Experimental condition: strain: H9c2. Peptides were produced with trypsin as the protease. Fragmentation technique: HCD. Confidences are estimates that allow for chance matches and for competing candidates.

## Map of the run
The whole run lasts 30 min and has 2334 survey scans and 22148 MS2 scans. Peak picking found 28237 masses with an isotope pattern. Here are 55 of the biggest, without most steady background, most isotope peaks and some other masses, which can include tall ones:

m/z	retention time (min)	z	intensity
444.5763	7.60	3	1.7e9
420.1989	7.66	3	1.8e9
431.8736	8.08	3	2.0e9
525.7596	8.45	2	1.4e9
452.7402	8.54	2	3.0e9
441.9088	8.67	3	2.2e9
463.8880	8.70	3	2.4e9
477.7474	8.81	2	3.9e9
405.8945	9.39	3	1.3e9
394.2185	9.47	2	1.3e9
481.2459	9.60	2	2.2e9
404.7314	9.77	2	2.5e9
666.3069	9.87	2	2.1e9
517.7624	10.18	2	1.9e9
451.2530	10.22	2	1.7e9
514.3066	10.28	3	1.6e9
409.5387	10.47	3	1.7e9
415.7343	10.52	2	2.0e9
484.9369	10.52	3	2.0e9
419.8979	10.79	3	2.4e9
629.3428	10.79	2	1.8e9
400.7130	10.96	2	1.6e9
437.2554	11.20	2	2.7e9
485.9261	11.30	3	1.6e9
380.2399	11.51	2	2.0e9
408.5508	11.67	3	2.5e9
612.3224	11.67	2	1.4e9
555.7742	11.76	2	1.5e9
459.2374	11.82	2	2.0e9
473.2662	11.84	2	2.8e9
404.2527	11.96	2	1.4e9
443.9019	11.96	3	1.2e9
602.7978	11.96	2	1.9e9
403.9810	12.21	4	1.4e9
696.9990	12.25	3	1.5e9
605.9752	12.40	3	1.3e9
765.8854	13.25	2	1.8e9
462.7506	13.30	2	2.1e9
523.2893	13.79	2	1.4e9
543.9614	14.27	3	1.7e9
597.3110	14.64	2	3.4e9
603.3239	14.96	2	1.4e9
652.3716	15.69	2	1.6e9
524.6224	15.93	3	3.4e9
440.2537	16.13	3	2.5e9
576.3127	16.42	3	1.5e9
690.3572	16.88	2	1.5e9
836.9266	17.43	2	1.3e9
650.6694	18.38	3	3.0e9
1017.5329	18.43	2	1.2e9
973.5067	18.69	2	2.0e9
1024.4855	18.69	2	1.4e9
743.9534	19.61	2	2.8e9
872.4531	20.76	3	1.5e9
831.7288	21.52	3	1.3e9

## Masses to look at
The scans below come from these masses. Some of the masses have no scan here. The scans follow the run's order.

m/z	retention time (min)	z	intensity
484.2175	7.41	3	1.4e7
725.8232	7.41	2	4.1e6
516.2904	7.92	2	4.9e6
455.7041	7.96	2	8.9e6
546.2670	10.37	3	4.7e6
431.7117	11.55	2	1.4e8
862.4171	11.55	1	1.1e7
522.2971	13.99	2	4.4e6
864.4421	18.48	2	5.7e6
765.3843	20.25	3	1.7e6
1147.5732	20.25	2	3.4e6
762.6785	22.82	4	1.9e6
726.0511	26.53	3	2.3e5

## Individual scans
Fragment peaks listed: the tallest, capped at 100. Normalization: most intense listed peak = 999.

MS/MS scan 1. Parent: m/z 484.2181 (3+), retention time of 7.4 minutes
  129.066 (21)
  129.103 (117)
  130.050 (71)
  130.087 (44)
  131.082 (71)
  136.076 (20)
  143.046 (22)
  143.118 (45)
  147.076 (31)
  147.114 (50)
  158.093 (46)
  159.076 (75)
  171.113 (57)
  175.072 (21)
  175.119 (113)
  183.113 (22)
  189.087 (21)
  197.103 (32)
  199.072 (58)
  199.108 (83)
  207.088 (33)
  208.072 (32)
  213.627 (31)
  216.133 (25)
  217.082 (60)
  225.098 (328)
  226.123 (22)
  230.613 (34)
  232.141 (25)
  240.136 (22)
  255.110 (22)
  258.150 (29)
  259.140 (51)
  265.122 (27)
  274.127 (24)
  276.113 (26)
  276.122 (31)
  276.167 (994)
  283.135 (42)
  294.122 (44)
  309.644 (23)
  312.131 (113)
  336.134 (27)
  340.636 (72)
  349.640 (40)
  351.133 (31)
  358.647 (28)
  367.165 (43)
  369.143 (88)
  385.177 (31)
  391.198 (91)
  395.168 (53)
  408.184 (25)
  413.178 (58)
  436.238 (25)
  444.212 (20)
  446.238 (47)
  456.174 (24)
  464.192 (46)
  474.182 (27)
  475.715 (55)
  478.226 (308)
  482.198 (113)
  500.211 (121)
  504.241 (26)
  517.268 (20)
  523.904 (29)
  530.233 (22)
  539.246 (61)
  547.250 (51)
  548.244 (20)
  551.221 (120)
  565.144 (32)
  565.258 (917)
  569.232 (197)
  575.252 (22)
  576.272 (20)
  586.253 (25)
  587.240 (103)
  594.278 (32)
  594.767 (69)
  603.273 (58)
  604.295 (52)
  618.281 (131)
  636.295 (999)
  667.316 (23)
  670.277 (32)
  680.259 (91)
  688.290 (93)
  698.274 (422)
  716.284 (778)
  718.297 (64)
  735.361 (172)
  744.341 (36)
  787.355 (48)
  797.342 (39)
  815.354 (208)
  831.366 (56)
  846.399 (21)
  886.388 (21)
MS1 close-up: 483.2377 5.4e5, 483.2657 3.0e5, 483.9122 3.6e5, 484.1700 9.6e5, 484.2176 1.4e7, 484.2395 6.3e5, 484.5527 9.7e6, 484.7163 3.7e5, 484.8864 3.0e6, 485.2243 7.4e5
Labelled peaks: {"175.119": "y1+ +R", "276.167": "y2+ +T", "391.198": "y3+ +D", "478.226": "y4+ +S", "565.258": "y5+ +S", "283.135": "y5++", "636.295": "y6+ +A", "735.361": "y7+ +V", "225.098": "b2+ +SH", "312.131": "b3+ +S", "413.178": "b4+ +T", "500.211": "b5+ +S", "587.240": "b6+ +S", "294.122": "b6++", "716.284": "b7+ +E", "358.647": "b7++", "815.354": "b8+ +V", "408.184": "b8++", "886.388": "b9+ +A", "158.093": "y1-NH3+", "259.140": "y2-NH3+", "230.613": "y4-H2O++", "547.250": "y5-H2O+", "274.127": "y5-H2O++", "618.281": "y6-H2O+", "309.644": "y6-H2O++", "846.399": "y8-H2O+", "207.088": "b2-H2O+", "395.168": "b4-H2O+", "482.198": "b5-H2O+", "569.232": "b6-H2O+", "698.274": "b7-H2O+", "349.640": "b7-H2O++", "797.342": "b8-H2O+", "197.103": "a2+", "688.290": "a7+", "787.355": "a8+", "131.082": "int AS-CO", "143.118": "int VA-CO", "147.076": "int SS-CO", "159.076": "int AS", "171.113": "int VA", "175.072": "int SS", "189.087": "int ST", "199.072": "int SE-H2O", "217.082": "int SE", "276.122": "int STS"}
Possible sequences:
1. SHSTSSEVASSDTR: 99%

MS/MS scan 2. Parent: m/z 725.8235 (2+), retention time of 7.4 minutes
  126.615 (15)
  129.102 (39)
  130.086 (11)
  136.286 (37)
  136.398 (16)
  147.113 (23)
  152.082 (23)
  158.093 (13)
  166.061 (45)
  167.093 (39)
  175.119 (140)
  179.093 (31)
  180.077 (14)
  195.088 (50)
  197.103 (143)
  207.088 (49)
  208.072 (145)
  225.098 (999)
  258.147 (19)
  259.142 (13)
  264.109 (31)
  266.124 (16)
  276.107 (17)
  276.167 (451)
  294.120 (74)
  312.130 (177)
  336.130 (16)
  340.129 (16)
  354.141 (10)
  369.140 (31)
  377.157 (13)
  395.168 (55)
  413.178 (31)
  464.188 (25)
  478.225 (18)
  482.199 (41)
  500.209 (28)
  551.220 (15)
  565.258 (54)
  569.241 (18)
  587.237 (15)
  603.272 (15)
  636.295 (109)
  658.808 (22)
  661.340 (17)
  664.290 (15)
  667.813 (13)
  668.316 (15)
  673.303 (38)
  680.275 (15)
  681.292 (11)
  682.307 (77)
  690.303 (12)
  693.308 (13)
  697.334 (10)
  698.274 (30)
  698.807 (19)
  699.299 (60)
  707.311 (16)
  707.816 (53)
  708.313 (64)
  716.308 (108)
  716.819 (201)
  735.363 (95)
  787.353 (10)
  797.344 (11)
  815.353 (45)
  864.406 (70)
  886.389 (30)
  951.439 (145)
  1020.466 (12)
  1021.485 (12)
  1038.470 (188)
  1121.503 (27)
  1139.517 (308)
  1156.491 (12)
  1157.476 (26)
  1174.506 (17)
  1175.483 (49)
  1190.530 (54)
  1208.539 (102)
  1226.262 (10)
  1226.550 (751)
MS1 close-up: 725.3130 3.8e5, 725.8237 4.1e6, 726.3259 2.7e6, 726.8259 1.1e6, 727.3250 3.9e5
The same neutral mass as scan 1, in a different charge state and at about the same time. Shared peaks include scan 1's b8+, b9+, y1+, y2+, y4+, y5+, y6+ and y7+.
Labelled peaks: {"175.119": "y1+ +R", "276.167": "y2+ +T", "478.225": "y4+ +SD", "565.258": "y5+ +S", "636.295": "y6+ +A", "735.363": "y7+ +V", "864.406": "y8+ +E", "951.439": "y9+ +S", "1038.470": "y10+ +S", "1139.517": "y11+ +T", "1226.550": "y12+ +S", "682.307": "y13++ +H", "225.098": "b2+ +SH", "312.130": "b3+ +S", "413.178": "b4+ +T", "500.209": "b5+ +S", "587.237": "b6+ +S", "815.353": "b8+ +EV", "886.389": "b9+ +A", "1175.483": "b12+ +SSD", "158.093": "y1-NH3+", "259.142": "y2-NH3+", "1020.466": "y10-H2O+", "1121.503": "y11-H2O+", "1208.539": "y12-H2O+", "673.303": "y13-H2O++", "207.088": "b2-H2O+", "294.120": "b3-H2O+", "395.168": "b4-H2O+", "482.199": "b5-H2O+", "698.274": "b7-H2O+", "797.344": "b8-H2O+", "1157.476": "b12-H2O+", "197.103": "a2+", "787.353": "a8+", "716.819": "precursor-H2O++", "258.147": "int VAS"}
Possible sequences:
1. SHSTSSEVASSDTR: 99%

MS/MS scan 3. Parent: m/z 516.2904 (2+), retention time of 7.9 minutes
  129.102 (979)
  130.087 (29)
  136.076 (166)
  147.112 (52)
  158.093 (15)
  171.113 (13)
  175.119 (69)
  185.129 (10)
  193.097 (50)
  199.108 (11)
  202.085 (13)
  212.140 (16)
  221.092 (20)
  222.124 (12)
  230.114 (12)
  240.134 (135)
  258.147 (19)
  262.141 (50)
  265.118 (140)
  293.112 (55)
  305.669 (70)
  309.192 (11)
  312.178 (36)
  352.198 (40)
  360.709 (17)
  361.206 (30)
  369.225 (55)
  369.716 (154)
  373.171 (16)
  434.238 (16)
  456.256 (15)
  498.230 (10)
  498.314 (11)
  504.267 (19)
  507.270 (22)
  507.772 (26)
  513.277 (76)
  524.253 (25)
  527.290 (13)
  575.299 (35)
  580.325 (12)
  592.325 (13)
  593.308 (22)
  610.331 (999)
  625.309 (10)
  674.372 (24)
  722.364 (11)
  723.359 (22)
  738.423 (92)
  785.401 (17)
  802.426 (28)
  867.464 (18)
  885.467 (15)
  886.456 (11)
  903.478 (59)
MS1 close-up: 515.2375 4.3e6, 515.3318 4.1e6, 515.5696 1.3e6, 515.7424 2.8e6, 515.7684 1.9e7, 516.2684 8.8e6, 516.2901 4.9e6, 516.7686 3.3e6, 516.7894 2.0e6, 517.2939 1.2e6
Labelled peaks: {"147.112": "y1+ +K", "262.141": "y2+ +D", "504.267": "y4+ +LE", "575.299": "y5+ +A", "674.372": "y6+ +V", "802.426": "y7+ +Q", "903.478": "y8+ +T", "885.467": "b8+", "129.102": "y1-H2O+", "130.087": "y1-NH3+", "373.171": "y3-H2O+", "785.401": "y7-NH3+", "886.456": "y8-NH3+", "212.140": "b2-H2O+", "867.464": "b8-H2O+", "434.238": "b8-H2O++", "507.772": "precursor-NH3++"}
Possible sequences:
1. KTQVALEDK: 90%

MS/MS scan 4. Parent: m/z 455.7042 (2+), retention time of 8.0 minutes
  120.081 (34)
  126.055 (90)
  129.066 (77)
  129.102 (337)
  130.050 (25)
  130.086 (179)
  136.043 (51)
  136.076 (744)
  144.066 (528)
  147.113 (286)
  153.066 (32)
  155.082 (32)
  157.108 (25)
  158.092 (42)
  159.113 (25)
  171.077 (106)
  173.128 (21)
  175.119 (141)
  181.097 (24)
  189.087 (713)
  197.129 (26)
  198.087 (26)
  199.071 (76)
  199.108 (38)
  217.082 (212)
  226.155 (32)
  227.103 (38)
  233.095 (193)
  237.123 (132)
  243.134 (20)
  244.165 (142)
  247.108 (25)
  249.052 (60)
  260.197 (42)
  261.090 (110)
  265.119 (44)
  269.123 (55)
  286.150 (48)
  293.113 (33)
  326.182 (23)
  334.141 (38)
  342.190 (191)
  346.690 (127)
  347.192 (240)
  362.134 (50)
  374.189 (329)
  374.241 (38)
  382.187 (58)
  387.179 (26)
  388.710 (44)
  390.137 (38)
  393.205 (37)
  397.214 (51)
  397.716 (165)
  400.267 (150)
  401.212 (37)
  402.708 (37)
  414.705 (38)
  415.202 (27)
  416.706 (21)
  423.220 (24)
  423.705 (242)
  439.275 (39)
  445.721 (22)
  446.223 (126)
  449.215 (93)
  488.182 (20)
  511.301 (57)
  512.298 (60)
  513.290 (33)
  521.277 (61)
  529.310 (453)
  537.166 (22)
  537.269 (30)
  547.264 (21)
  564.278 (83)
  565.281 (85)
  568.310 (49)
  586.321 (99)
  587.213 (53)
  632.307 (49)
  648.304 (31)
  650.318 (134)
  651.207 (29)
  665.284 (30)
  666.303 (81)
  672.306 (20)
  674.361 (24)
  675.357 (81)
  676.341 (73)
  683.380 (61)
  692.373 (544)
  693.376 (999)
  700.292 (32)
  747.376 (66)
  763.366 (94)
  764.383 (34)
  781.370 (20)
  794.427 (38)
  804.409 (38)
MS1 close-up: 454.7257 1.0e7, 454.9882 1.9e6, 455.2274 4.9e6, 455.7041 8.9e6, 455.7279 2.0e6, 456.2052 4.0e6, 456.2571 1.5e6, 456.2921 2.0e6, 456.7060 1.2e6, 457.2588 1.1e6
Labelled peaks: {"147.113": "y1+ +K", "260.197": "y2+ +I", "374.241": "y3+ +N", "521.277": "y4+ +M[Oxidation]", "650.318": "y5+ +E", "747.376": "y6+ +P", "374.189": "y6++", "261.090": "b2+ +M[Dioxidation]P", "390.137": "b3+ +E", "537.166": "b4+ +M[Oxidation]", "651.207": "b5+ +N", "129.102": "y1-H2O+", "130.086": "y1-NH3+", "586.321": "y5-CH4SO+", "632.307": "y5-H2O+", "342.190": "y6-CH4SO++", "587.213": "b5-CH4SO+", "136.043": "a1+", "233.095": "a2+", "362.134": "a3+", "423.705": "precursor-CH4SO++"}
Possible sequences:
1. M[Dioxidation]PEM[Oxidation]NIK: 90%

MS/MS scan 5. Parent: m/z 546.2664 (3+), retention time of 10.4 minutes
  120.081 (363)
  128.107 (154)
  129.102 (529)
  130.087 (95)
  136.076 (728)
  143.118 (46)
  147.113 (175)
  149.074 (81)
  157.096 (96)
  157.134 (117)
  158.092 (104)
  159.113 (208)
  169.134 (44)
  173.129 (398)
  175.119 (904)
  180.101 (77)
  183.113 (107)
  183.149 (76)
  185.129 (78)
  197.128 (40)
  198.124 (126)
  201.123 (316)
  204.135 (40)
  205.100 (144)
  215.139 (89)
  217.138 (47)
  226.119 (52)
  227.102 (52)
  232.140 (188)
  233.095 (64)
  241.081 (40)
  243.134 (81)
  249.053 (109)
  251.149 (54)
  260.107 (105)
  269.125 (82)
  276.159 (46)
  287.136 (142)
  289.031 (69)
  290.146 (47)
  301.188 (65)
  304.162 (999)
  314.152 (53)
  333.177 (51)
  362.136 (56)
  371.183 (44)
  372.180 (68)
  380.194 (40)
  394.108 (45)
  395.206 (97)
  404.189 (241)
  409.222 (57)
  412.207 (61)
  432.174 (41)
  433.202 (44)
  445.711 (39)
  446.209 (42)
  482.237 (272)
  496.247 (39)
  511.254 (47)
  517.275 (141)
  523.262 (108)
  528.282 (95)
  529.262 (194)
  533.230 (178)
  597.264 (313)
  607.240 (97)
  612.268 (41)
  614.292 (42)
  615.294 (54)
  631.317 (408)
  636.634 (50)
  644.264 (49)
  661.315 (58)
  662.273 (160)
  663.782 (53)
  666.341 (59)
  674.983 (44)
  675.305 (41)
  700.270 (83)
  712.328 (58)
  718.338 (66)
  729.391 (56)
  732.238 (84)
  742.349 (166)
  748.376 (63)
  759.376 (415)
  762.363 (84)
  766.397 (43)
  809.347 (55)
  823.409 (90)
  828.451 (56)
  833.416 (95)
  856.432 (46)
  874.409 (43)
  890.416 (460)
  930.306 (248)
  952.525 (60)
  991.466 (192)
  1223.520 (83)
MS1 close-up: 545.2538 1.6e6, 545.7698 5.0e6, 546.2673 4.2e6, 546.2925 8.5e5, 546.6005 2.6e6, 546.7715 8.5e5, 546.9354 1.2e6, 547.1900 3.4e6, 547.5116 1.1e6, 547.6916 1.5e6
Labelled peaks: {"175.119": "y1+ +R", "232.140": "y2+ +G", "404.189": "y4+ +GD", "533.230": "y5+ +E", "662.273": "y6+ +E", "809.347": "y7+ +F", "1223.520": "y11+", "612.268": "y11++", "762.363": "y14++ +ATK", "185.129": "b2+ +LA", "828.451": "b8+", "158.092": "y1-NH3+", "644.264": "y6-H2O+", "157.134": "a2+", "301.188": "int ATK", "120.081": "imm(F)"}
Possible sequences:
1. LATKPETSFEEGDGR: 99%
Probably co-isolated: VTMQNLNDR/2 at m/z 545.77, with b2+ 201.123, y2+ 290.146, y4+ 517.275, y5+ 631.317, y6+ 759.376, y7+ 890.416, y8+ 991.466

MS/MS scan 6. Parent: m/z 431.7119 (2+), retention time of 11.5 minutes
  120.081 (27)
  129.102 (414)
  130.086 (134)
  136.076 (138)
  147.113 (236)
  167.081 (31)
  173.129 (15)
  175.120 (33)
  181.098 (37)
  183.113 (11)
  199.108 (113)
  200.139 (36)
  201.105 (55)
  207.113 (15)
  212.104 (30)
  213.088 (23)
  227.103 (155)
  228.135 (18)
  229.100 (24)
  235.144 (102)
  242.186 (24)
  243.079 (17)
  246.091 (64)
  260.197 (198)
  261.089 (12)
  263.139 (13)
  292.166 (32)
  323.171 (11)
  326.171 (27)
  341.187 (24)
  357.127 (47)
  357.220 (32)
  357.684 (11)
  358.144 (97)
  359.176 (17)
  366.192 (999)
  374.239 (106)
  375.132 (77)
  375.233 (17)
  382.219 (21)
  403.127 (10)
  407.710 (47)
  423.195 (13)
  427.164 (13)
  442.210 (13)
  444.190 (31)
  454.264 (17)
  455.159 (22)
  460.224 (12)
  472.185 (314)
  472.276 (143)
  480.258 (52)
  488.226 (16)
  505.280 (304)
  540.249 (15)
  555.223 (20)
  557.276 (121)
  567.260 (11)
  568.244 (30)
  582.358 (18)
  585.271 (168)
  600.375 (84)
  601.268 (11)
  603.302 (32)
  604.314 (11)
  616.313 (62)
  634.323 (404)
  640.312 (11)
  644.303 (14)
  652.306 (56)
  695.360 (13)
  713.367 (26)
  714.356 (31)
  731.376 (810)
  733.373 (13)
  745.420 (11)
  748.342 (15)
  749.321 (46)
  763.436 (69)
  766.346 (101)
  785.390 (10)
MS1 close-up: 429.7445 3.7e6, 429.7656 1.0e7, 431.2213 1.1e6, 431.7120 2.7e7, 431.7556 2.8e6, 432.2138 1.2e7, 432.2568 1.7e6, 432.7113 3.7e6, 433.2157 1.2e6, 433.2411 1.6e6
Compared with scan 4, this peptide measures about 47.98 Da lighter. Recurring here: that scan's y1+, y2+ and y3+.
Labelled peaks: {"147.113": "y1+ +K", "260.197": "y2+ +I", "374.239": "y3+ +N", "505.280": "y4+ +M", "634.323": "y5+ +E", "731.376": "y6+ +P", "366.192": "y6++", "229.100": "b2+ +MP", "358.144": "b3+ +E", "129.102": "y1-H2O+", "130.086": "y1-NH3+", "242.186": "y2-H2O+", "616.313": "y5-H2O+", "713.367": "y6-H2O+", "714.356": "y6-NH3+", "201.105": "a2+", "423.195": "precursor-NH3++", "199.108": "int PE-CO", "200.139": "int NI-CO", "227.103": "int PE", "228.135": "int NI", "243.079": "int EM-H2O", "246.091": "int MN", "261.089": "int EM", "359.176": "int MNI", "375.132": "int EMN", "472.185": "int PEMN", "585.271": "int PEMNI"}
Possible sequences:
1. MPEMNIK: 99%

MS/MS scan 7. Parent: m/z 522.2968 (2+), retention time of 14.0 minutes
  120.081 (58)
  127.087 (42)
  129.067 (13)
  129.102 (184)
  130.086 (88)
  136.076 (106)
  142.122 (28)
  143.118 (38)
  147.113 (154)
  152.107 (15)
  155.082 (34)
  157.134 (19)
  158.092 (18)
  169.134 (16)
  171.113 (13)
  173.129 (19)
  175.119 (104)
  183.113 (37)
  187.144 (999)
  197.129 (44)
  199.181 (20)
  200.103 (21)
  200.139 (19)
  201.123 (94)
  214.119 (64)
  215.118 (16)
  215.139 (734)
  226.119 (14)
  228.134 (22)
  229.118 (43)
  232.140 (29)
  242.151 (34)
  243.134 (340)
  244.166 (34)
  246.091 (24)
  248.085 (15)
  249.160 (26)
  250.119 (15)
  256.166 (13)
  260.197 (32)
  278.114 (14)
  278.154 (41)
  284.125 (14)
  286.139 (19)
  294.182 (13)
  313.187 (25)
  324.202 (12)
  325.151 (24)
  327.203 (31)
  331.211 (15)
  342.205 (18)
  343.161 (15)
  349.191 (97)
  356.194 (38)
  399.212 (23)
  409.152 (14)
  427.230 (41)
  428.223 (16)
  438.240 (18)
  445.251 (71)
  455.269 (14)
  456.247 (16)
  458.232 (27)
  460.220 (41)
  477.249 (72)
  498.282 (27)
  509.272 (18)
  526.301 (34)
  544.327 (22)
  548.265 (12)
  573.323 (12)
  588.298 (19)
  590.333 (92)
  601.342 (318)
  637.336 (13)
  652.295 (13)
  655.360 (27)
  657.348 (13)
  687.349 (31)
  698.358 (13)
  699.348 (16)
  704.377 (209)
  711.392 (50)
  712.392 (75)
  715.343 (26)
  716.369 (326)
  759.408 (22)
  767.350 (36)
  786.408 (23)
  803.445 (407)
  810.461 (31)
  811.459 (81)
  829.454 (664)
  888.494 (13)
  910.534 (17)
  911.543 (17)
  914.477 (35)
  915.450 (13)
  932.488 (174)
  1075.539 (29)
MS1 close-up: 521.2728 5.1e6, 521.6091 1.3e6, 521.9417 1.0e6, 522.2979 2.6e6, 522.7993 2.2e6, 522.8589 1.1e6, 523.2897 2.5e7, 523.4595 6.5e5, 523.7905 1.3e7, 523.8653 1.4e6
Labelled peaks: {"175.119": "y1+ +R", "232.140": "y2+ +G", "331.211": "y3+ +V", "445.251": "y4+ +N", "601.342": "y6+ +GV", "716.369": "y7+ +D", "829.454": "y8+ +L", "215.139": "b2+ +TI", "158.092": "y1-NH3+", "428.223": "y4-NH3+", "698.358": "y7-H2O+", "699.348": "y7-NH3+", "197.129": "b2-H2O+", "187.144": "a2+", "201.123": "int LD-CO", "214.119": "int VN", "229.118": "int LD", "286.139": "int LDG", "313.187": "int VNV", "342.205": "int ILD"}
Possible sequences:
1. TILDGVNVGR: 99%

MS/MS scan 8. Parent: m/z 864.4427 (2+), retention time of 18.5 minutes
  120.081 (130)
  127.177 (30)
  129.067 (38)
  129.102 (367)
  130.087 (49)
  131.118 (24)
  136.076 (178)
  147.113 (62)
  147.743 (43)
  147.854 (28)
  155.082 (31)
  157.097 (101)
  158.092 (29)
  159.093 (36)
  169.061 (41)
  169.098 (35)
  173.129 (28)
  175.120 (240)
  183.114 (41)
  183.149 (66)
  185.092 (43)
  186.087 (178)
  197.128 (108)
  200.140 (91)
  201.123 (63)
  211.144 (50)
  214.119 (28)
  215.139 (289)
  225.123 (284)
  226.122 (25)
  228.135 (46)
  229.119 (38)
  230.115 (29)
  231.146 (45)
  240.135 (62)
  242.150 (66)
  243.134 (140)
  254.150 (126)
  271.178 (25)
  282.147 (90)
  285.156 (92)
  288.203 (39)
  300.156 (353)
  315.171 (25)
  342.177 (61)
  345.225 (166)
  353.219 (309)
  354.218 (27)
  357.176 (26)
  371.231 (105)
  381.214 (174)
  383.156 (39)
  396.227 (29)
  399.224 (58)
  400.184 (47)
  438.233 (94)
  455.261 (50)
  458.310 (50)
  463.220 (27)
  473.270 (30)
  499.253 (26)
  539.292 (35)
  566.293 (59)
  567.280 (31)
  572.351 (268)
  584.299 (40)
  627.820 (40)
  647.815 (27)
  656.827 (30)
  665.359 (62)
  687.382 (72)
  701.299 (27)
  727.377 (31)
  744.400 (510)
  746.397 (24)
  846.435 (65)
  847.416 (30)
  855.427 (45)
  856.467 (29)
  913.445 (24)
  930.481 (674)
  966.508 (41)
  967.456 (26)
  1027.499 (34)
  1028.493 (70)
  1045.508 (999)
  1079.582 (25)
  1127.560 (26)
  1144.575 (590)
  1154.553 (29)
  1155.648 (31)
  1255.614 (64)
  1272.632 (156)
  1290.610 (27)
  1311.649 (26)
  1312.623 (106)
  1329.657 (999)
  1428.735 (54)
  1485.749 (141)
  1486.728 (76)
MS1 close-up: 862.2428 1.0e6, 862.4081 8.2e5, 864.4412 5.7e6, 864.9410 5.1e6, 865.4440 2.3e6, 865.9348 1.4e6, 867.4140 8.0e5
Labelled peaks: {"175.120": "y1+ +R", "288.203": "y2+ +L", "345.225": "y3+ +G", "458.310": "y4+ +L", "572.351": "y5+ +N", "687.382": "y6+ +D", "744.400": "y7+ +G", "930.481": "y8+ +W", "1045.508": "y9+ +D", "1144.575": "y10+ +V", "1272.632": "y11+ +Q", "1329.657": "y12+ +G", "1428.735": "y13+ +V", "1485.749": "y14+ +G", "243.134": "b2+ +EL", "300.156": "b3+ +G", "399.224": "b4+ +V", "584.299": "b6+ +GQ", "158.092": "y1-NH3+", "271.178": "y2-NH3+", "727.377": "y7-NH3+", "1027.499": "y9-H2O+", "1255.614": "y11-NH3+", "627.820": "y11-H2O++", "1311.649": "y12-H2O+", "1312.623": "y12-NH3+", "225.123": "b2-H2O+", "282.147": "b3-H2O+", "381.214": "b4-H2O+", "438.233": "b5-H2O+", "566.293": "b6-H2O+", "567.280": "b6-NH3+", "665.359": "b7-H2O+", "967.456": "b9-NH3+", "215.139": "a2+", "371.231": "a4+", "855.427": "precursor-H2O++", "129.102": "int GV-CO", "157.097": "int GV", "186.087": "int GQ", "200.140": "int QV-CO", "214.119": "int GVG", "228.135": "int QV", "285.156": "int VGQ", "342.177": "int GVGQ", "400.184": "int GQVD", "159.093": "imm(W)"}
Possible sequences:
1. ELGVGQVDWGDNLGLR: 99%

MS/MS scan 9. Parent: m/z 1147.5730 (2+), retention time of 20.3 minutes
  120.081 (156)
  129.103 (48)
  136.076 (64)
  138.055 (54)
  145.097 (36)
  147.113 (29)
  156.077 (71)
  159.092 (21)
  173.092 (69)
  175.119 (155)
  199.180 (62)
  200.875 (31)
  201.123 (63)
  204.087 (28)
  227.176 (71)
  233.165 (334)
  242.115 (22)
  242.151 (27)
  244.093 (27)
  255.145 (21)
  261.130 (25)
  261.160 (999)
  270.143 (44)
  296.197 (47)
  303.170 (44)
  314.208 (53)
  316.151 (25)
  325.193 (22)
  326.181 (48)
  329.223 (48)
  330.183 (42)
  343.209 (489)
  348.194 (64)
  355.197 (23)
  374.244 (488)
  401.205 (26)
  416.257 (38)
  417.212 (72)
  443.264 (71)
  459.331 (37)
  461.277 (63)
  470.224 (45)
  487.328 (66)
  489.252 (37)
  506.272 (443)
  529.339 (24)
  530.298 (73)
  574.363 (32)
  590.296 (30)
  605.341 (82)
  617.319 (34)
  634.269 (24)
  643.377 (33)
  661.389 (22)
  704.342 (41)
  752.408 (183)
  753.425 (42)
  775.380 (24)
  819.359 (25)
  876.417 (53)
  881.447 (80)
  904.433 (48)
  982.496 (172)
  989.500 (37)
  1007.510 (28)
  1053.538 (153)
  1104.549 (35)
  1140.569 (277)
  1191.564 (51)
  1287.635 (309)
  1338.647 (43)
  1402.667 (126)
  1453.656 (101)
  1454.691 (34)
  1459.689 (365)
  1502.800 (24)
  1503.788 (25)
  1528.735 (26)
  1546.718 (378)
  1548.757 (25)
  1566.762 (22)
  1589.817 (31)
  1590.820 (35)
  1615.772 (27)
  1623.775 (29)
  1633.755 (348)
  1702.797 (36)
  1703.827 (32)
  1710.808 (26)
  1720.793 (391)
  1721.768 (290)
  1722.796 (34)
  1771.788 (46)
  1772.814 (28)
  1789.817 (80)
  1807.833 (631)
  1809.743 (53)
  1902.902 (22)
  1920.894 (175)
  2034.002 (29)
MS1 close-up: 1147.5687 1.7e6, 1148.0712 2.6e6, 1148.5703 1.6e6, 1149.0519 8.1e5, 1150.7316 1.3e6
Labelled peaks: {"175.119": "y1+ +R", "343.209": "y3+ +PA", "506.272": "y4+ +Y", "605.341": "y5+ +V", "752.408": "y6+ +F", "881.447": "y7+ +E", "982.496": "y8+ +T", "1053.538": "y9+ +A", "1140.569": "y10+ +S", "1287.635": "y11+ +F", "1402.667": "y12+ +D", "1459.689": "y13+ +G", "1546.718": "y14+ +S", "1633.755": "y15+ +S", "1720.793": "y16+ +S", "1807.833": "y17+ +S", "1920.894": "y18+ +L", "2034.002": "y19+ +I", "261.160": "b2+ +LF", "374.244": "b3+ +I", "487.328": "b4+ +L", "574.363": "b5+ +S", "661.389": "b6+ +S", "1007.510": "b10+", "326.181": "y3-NH3+", "489.252": "y4-NH3+", "1789.817": "y17-H2O+", "1902.902": "y18-H2O+", "643.377": "b6-H2O+", "989.500": "b10-H2O+", "233.165": "a2+", "459.331": "a4+", "145.097": "int AT-CO", "173.092": "int AT", "199.180": "int IL-CO", "201.123": "int LS", "227.176": "int IL", "296.197": "int ILS-H2O", "314.208": "int ILS", "461.277": "int FILS", "120.081": "imm(F)", "136.076": "imm(Y)"}
Possible sequences:
1. LFILSSSSGDFSATEFVYPAR: 99%

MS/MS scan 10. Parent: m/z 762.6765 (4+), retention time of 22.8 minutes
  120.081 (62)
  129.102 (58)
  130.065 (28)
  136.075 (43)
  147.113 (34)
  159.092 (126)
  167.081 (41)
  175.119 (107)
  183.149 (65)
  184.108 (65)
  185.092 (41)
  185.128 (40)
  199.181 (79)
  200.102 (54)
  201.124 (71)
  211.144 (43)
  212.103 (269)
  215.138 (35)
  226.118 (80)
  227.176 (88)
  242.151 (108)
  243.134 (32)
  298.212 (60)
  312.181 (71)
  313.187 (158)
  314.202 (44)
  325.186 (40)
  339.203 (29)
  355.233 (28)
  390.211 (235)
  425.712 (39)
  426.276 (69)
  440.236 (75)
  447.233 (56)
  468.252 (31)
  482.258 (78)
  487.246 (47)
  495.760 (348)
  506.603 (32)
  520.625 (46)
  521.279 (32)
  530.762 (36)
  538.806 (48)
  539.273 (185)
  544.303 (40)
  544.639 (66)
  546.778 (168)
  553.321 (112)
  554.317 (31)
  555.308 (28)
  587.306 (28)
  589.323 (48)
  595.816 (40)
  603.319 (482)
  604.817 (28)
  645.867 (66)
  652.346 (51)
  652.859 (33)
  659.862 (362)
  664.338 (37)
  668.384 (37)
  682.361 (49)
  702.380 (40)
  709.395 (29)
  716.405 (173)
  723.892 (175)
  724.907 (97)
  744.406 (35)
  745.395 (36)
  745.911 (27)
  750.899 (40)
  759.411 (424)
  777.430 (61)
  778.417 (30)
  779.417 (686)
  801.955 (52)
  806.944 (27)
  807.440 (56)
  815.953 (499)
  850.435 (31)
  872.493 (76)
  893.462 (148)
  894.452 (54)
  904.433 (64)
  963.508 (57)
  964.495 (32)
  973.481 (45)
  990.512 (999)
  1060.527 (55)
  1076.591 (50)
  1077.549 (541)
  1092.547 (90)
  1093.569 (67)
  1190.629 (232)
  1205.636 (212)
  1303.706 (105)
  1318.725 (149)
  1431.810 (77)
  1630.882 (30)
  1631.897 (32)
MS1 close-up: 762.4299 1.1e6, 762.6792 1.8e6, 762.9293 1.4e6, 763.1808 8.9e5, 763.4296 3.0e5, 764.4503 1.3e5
Labelled peaks: {"175.119": "y1+ +R", "312.181": "y2+ +H", "440.236": "y3+ +Q", "553.321": "y4+ +L", "682.361": "y5+ +E", "779.417": "y6+ +P", "390.211": "y6++", "893.462": "y7+ +N", "447.233": "y7++", "990.512": "y8+ +P", "495.760": "y8++", "1077.549": "y9+ +S", "539.273": "y9++", "1190.629": "y10+ +L", "595.816": "y10++", "1303.706": "y11+ +L", "211.144": "b2+ +IP", "339.203": "b3+ +Q", "777.430": "b7+", "963.508": "b8+ +W", "482.258": "b8++", "1076.591": "b9+ +L", "538.806": "b9++", "1205.636": "b10+ +E", "603.319": "b10++", "1318.725": "b11+ +I", "659.862": "b11++", "1431.810": "b12+ +L", "716.405": "b12++", "1630.882": "b14+ +QA", "815.953": "b14++", "872.493": "b15++ +L", "973.481": "y8-NH3+", "487.246": "y8-NH3++", "1060.527": "y9-NH3+", "530.762": "y9-NH3++", "587.306": "y10-NH3++", "759.411": "b7-H2O+", "806.944": "b14-H2O++", "807.440": "b14-NH3++", "183.149": "a2+", "167.081": "int SP-H2O", "184.108": "int PN-CO", "185.092": "int SP", "185.128": "int AL", "199.181": "int IL-CO", "200.102": "int QA", "201.124": "int VT", "212.103": "int PN", "215.138": "int LE-CO", "226.118": "int PQ", "227.176": "int IL", "242.151": "int LQ", "243.134": "int LE", "298.212": "int ALL", "313.187": "int LQA", "325.186": "int PQV", "355.233": "int ILQ", "664.338": "int PQVTTH", "159.092": "imm(W)", "1631.897": "b14+ isotope"}
Possible sequences:
1. IPQVTTHWLEILQALLLSPNPELQHR selected as M+1: 99%

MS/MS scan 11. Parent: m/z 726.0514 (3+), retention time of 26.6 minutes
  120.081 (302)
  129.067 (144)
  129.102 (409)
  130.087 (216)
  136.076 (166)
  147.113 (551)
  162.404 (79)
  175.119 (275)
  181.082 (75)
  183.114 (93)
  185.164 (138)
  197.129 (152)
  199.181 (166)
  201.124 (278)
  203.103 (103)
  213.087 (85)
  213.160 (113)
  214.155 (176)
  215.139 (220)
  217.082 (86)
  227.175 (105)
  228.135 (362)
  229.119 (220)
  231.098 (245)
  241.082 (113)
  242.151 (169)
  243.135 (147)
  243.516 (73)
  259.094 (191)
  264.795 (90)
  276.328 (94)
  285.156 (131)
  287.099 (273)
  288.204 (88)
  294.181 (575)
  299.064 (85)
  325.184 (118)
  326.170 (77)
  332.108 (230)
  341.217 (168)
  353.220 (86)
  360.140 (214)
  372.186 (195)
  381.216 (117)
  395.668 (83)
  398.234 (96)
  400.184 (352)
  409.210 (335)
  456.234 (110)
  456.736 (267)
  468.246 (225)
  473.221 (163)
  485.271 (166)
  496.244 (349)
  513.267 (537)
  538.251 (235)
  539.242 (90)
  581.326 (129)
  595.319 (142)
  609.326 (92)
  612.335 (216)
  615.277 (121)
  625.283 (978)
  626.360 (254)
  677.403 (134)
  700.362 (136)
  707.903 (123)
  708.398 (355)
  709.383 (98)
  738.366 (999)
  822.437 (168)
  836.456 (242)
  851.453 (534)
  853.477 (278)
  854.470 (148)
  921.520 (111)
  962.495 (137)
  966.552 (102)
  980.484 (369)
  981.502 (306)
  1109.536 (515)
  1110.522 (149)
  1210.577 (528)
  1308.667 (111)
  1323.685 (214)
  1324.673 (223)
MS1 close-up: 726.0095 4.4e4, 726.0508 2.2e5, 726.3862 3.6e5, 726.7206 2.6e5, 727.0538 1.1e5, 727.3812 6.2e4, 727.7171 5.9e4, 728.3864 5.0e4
Labelled peaks: {"147.113": "y1+ +K", "294.181": "y2+ +F", "409.210": "y3+ +D", "538.251": "y4+ +E", "625.283": "y5+ +S", "738.366": "y6+ +L", "851.453": "y7+ +I", "980.484": "y8+ +E", "1109.536": "y9+ +E", "1210.577": "y10+ +T", "1323.685": "y11+ +L", "229.119": "b2+ +ID", "400.184": "b4+ +GN", "513.267": "b5+ +L", "626.360": "b6+ +L", "853.477": "b8+ +VQ", "966.552": "b9+ +L", "129.102": "y1-H2O+", "130.087": "y1-NH3+", "962.495": "y8-H2O+", "496.244": "b5-NH3+", "609.326": "b6-NH3+", "708.398": "b7-NH3+", "836.456": "b8-NH3+", "1308.667": "b12-NH3+", "201.124": "a2+", "372.186": "a4+", "485.271": "a5+", "185.164": "int LV-CO", "197.129": "int LT-H2O", "199.181": "int LL-CO", "203.103": "int TE-CO", "213.087": "int TE-H2O", "213.160": "int LV", "214.155": "int QL-CO", "215.139": "int LT", "217.082": "int SE", "227.175": "int LL", "228.135": "int NL", "231.098": "int TE", "241.082": "int EE-H2O", "242.151": "int QL", "243.135": "int EI", "259.094": "int EE", "285.156": "int GNL", "287.099": "int DGN", "332.108": "int SED", "341.217": "int NLL", "360.140": "int TEE", "473.221": "int LTEE", "120.081": "imm(F)"}
Possible sequences:
1. IDGNLLVQLTEEILSEDFK: 99%

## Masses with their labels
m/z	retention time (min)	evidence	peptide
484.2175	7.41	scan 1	SHSTSSEVASSDTR
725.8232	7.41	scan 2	SHSTSSEVASSDTR
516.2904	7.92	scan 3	KTQVALEDK
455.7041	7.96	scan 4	M[Dioxidation]PEM[Oxidation]NIK
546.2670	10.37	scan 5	LATKPETSFEEGDGR
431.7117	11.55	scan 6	MPEMNIK
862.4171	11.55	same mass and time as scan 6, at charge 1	MPEMNIK
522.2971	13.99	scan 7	TILDGVNVGR
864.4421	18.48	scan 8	ELGVGQVDWGDNLGLR
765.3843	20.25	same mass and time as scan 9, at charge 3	LFILSSSSGDFSATEFVYPAR
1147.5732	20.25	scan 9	LFILSSSSGDFSATEFVYPAR
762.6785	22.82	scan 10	IPQVTTHWLEILQALLLSPNPELQHR selected as M+1
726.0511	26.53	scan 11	IDGNLLVQLTEEILSEDFK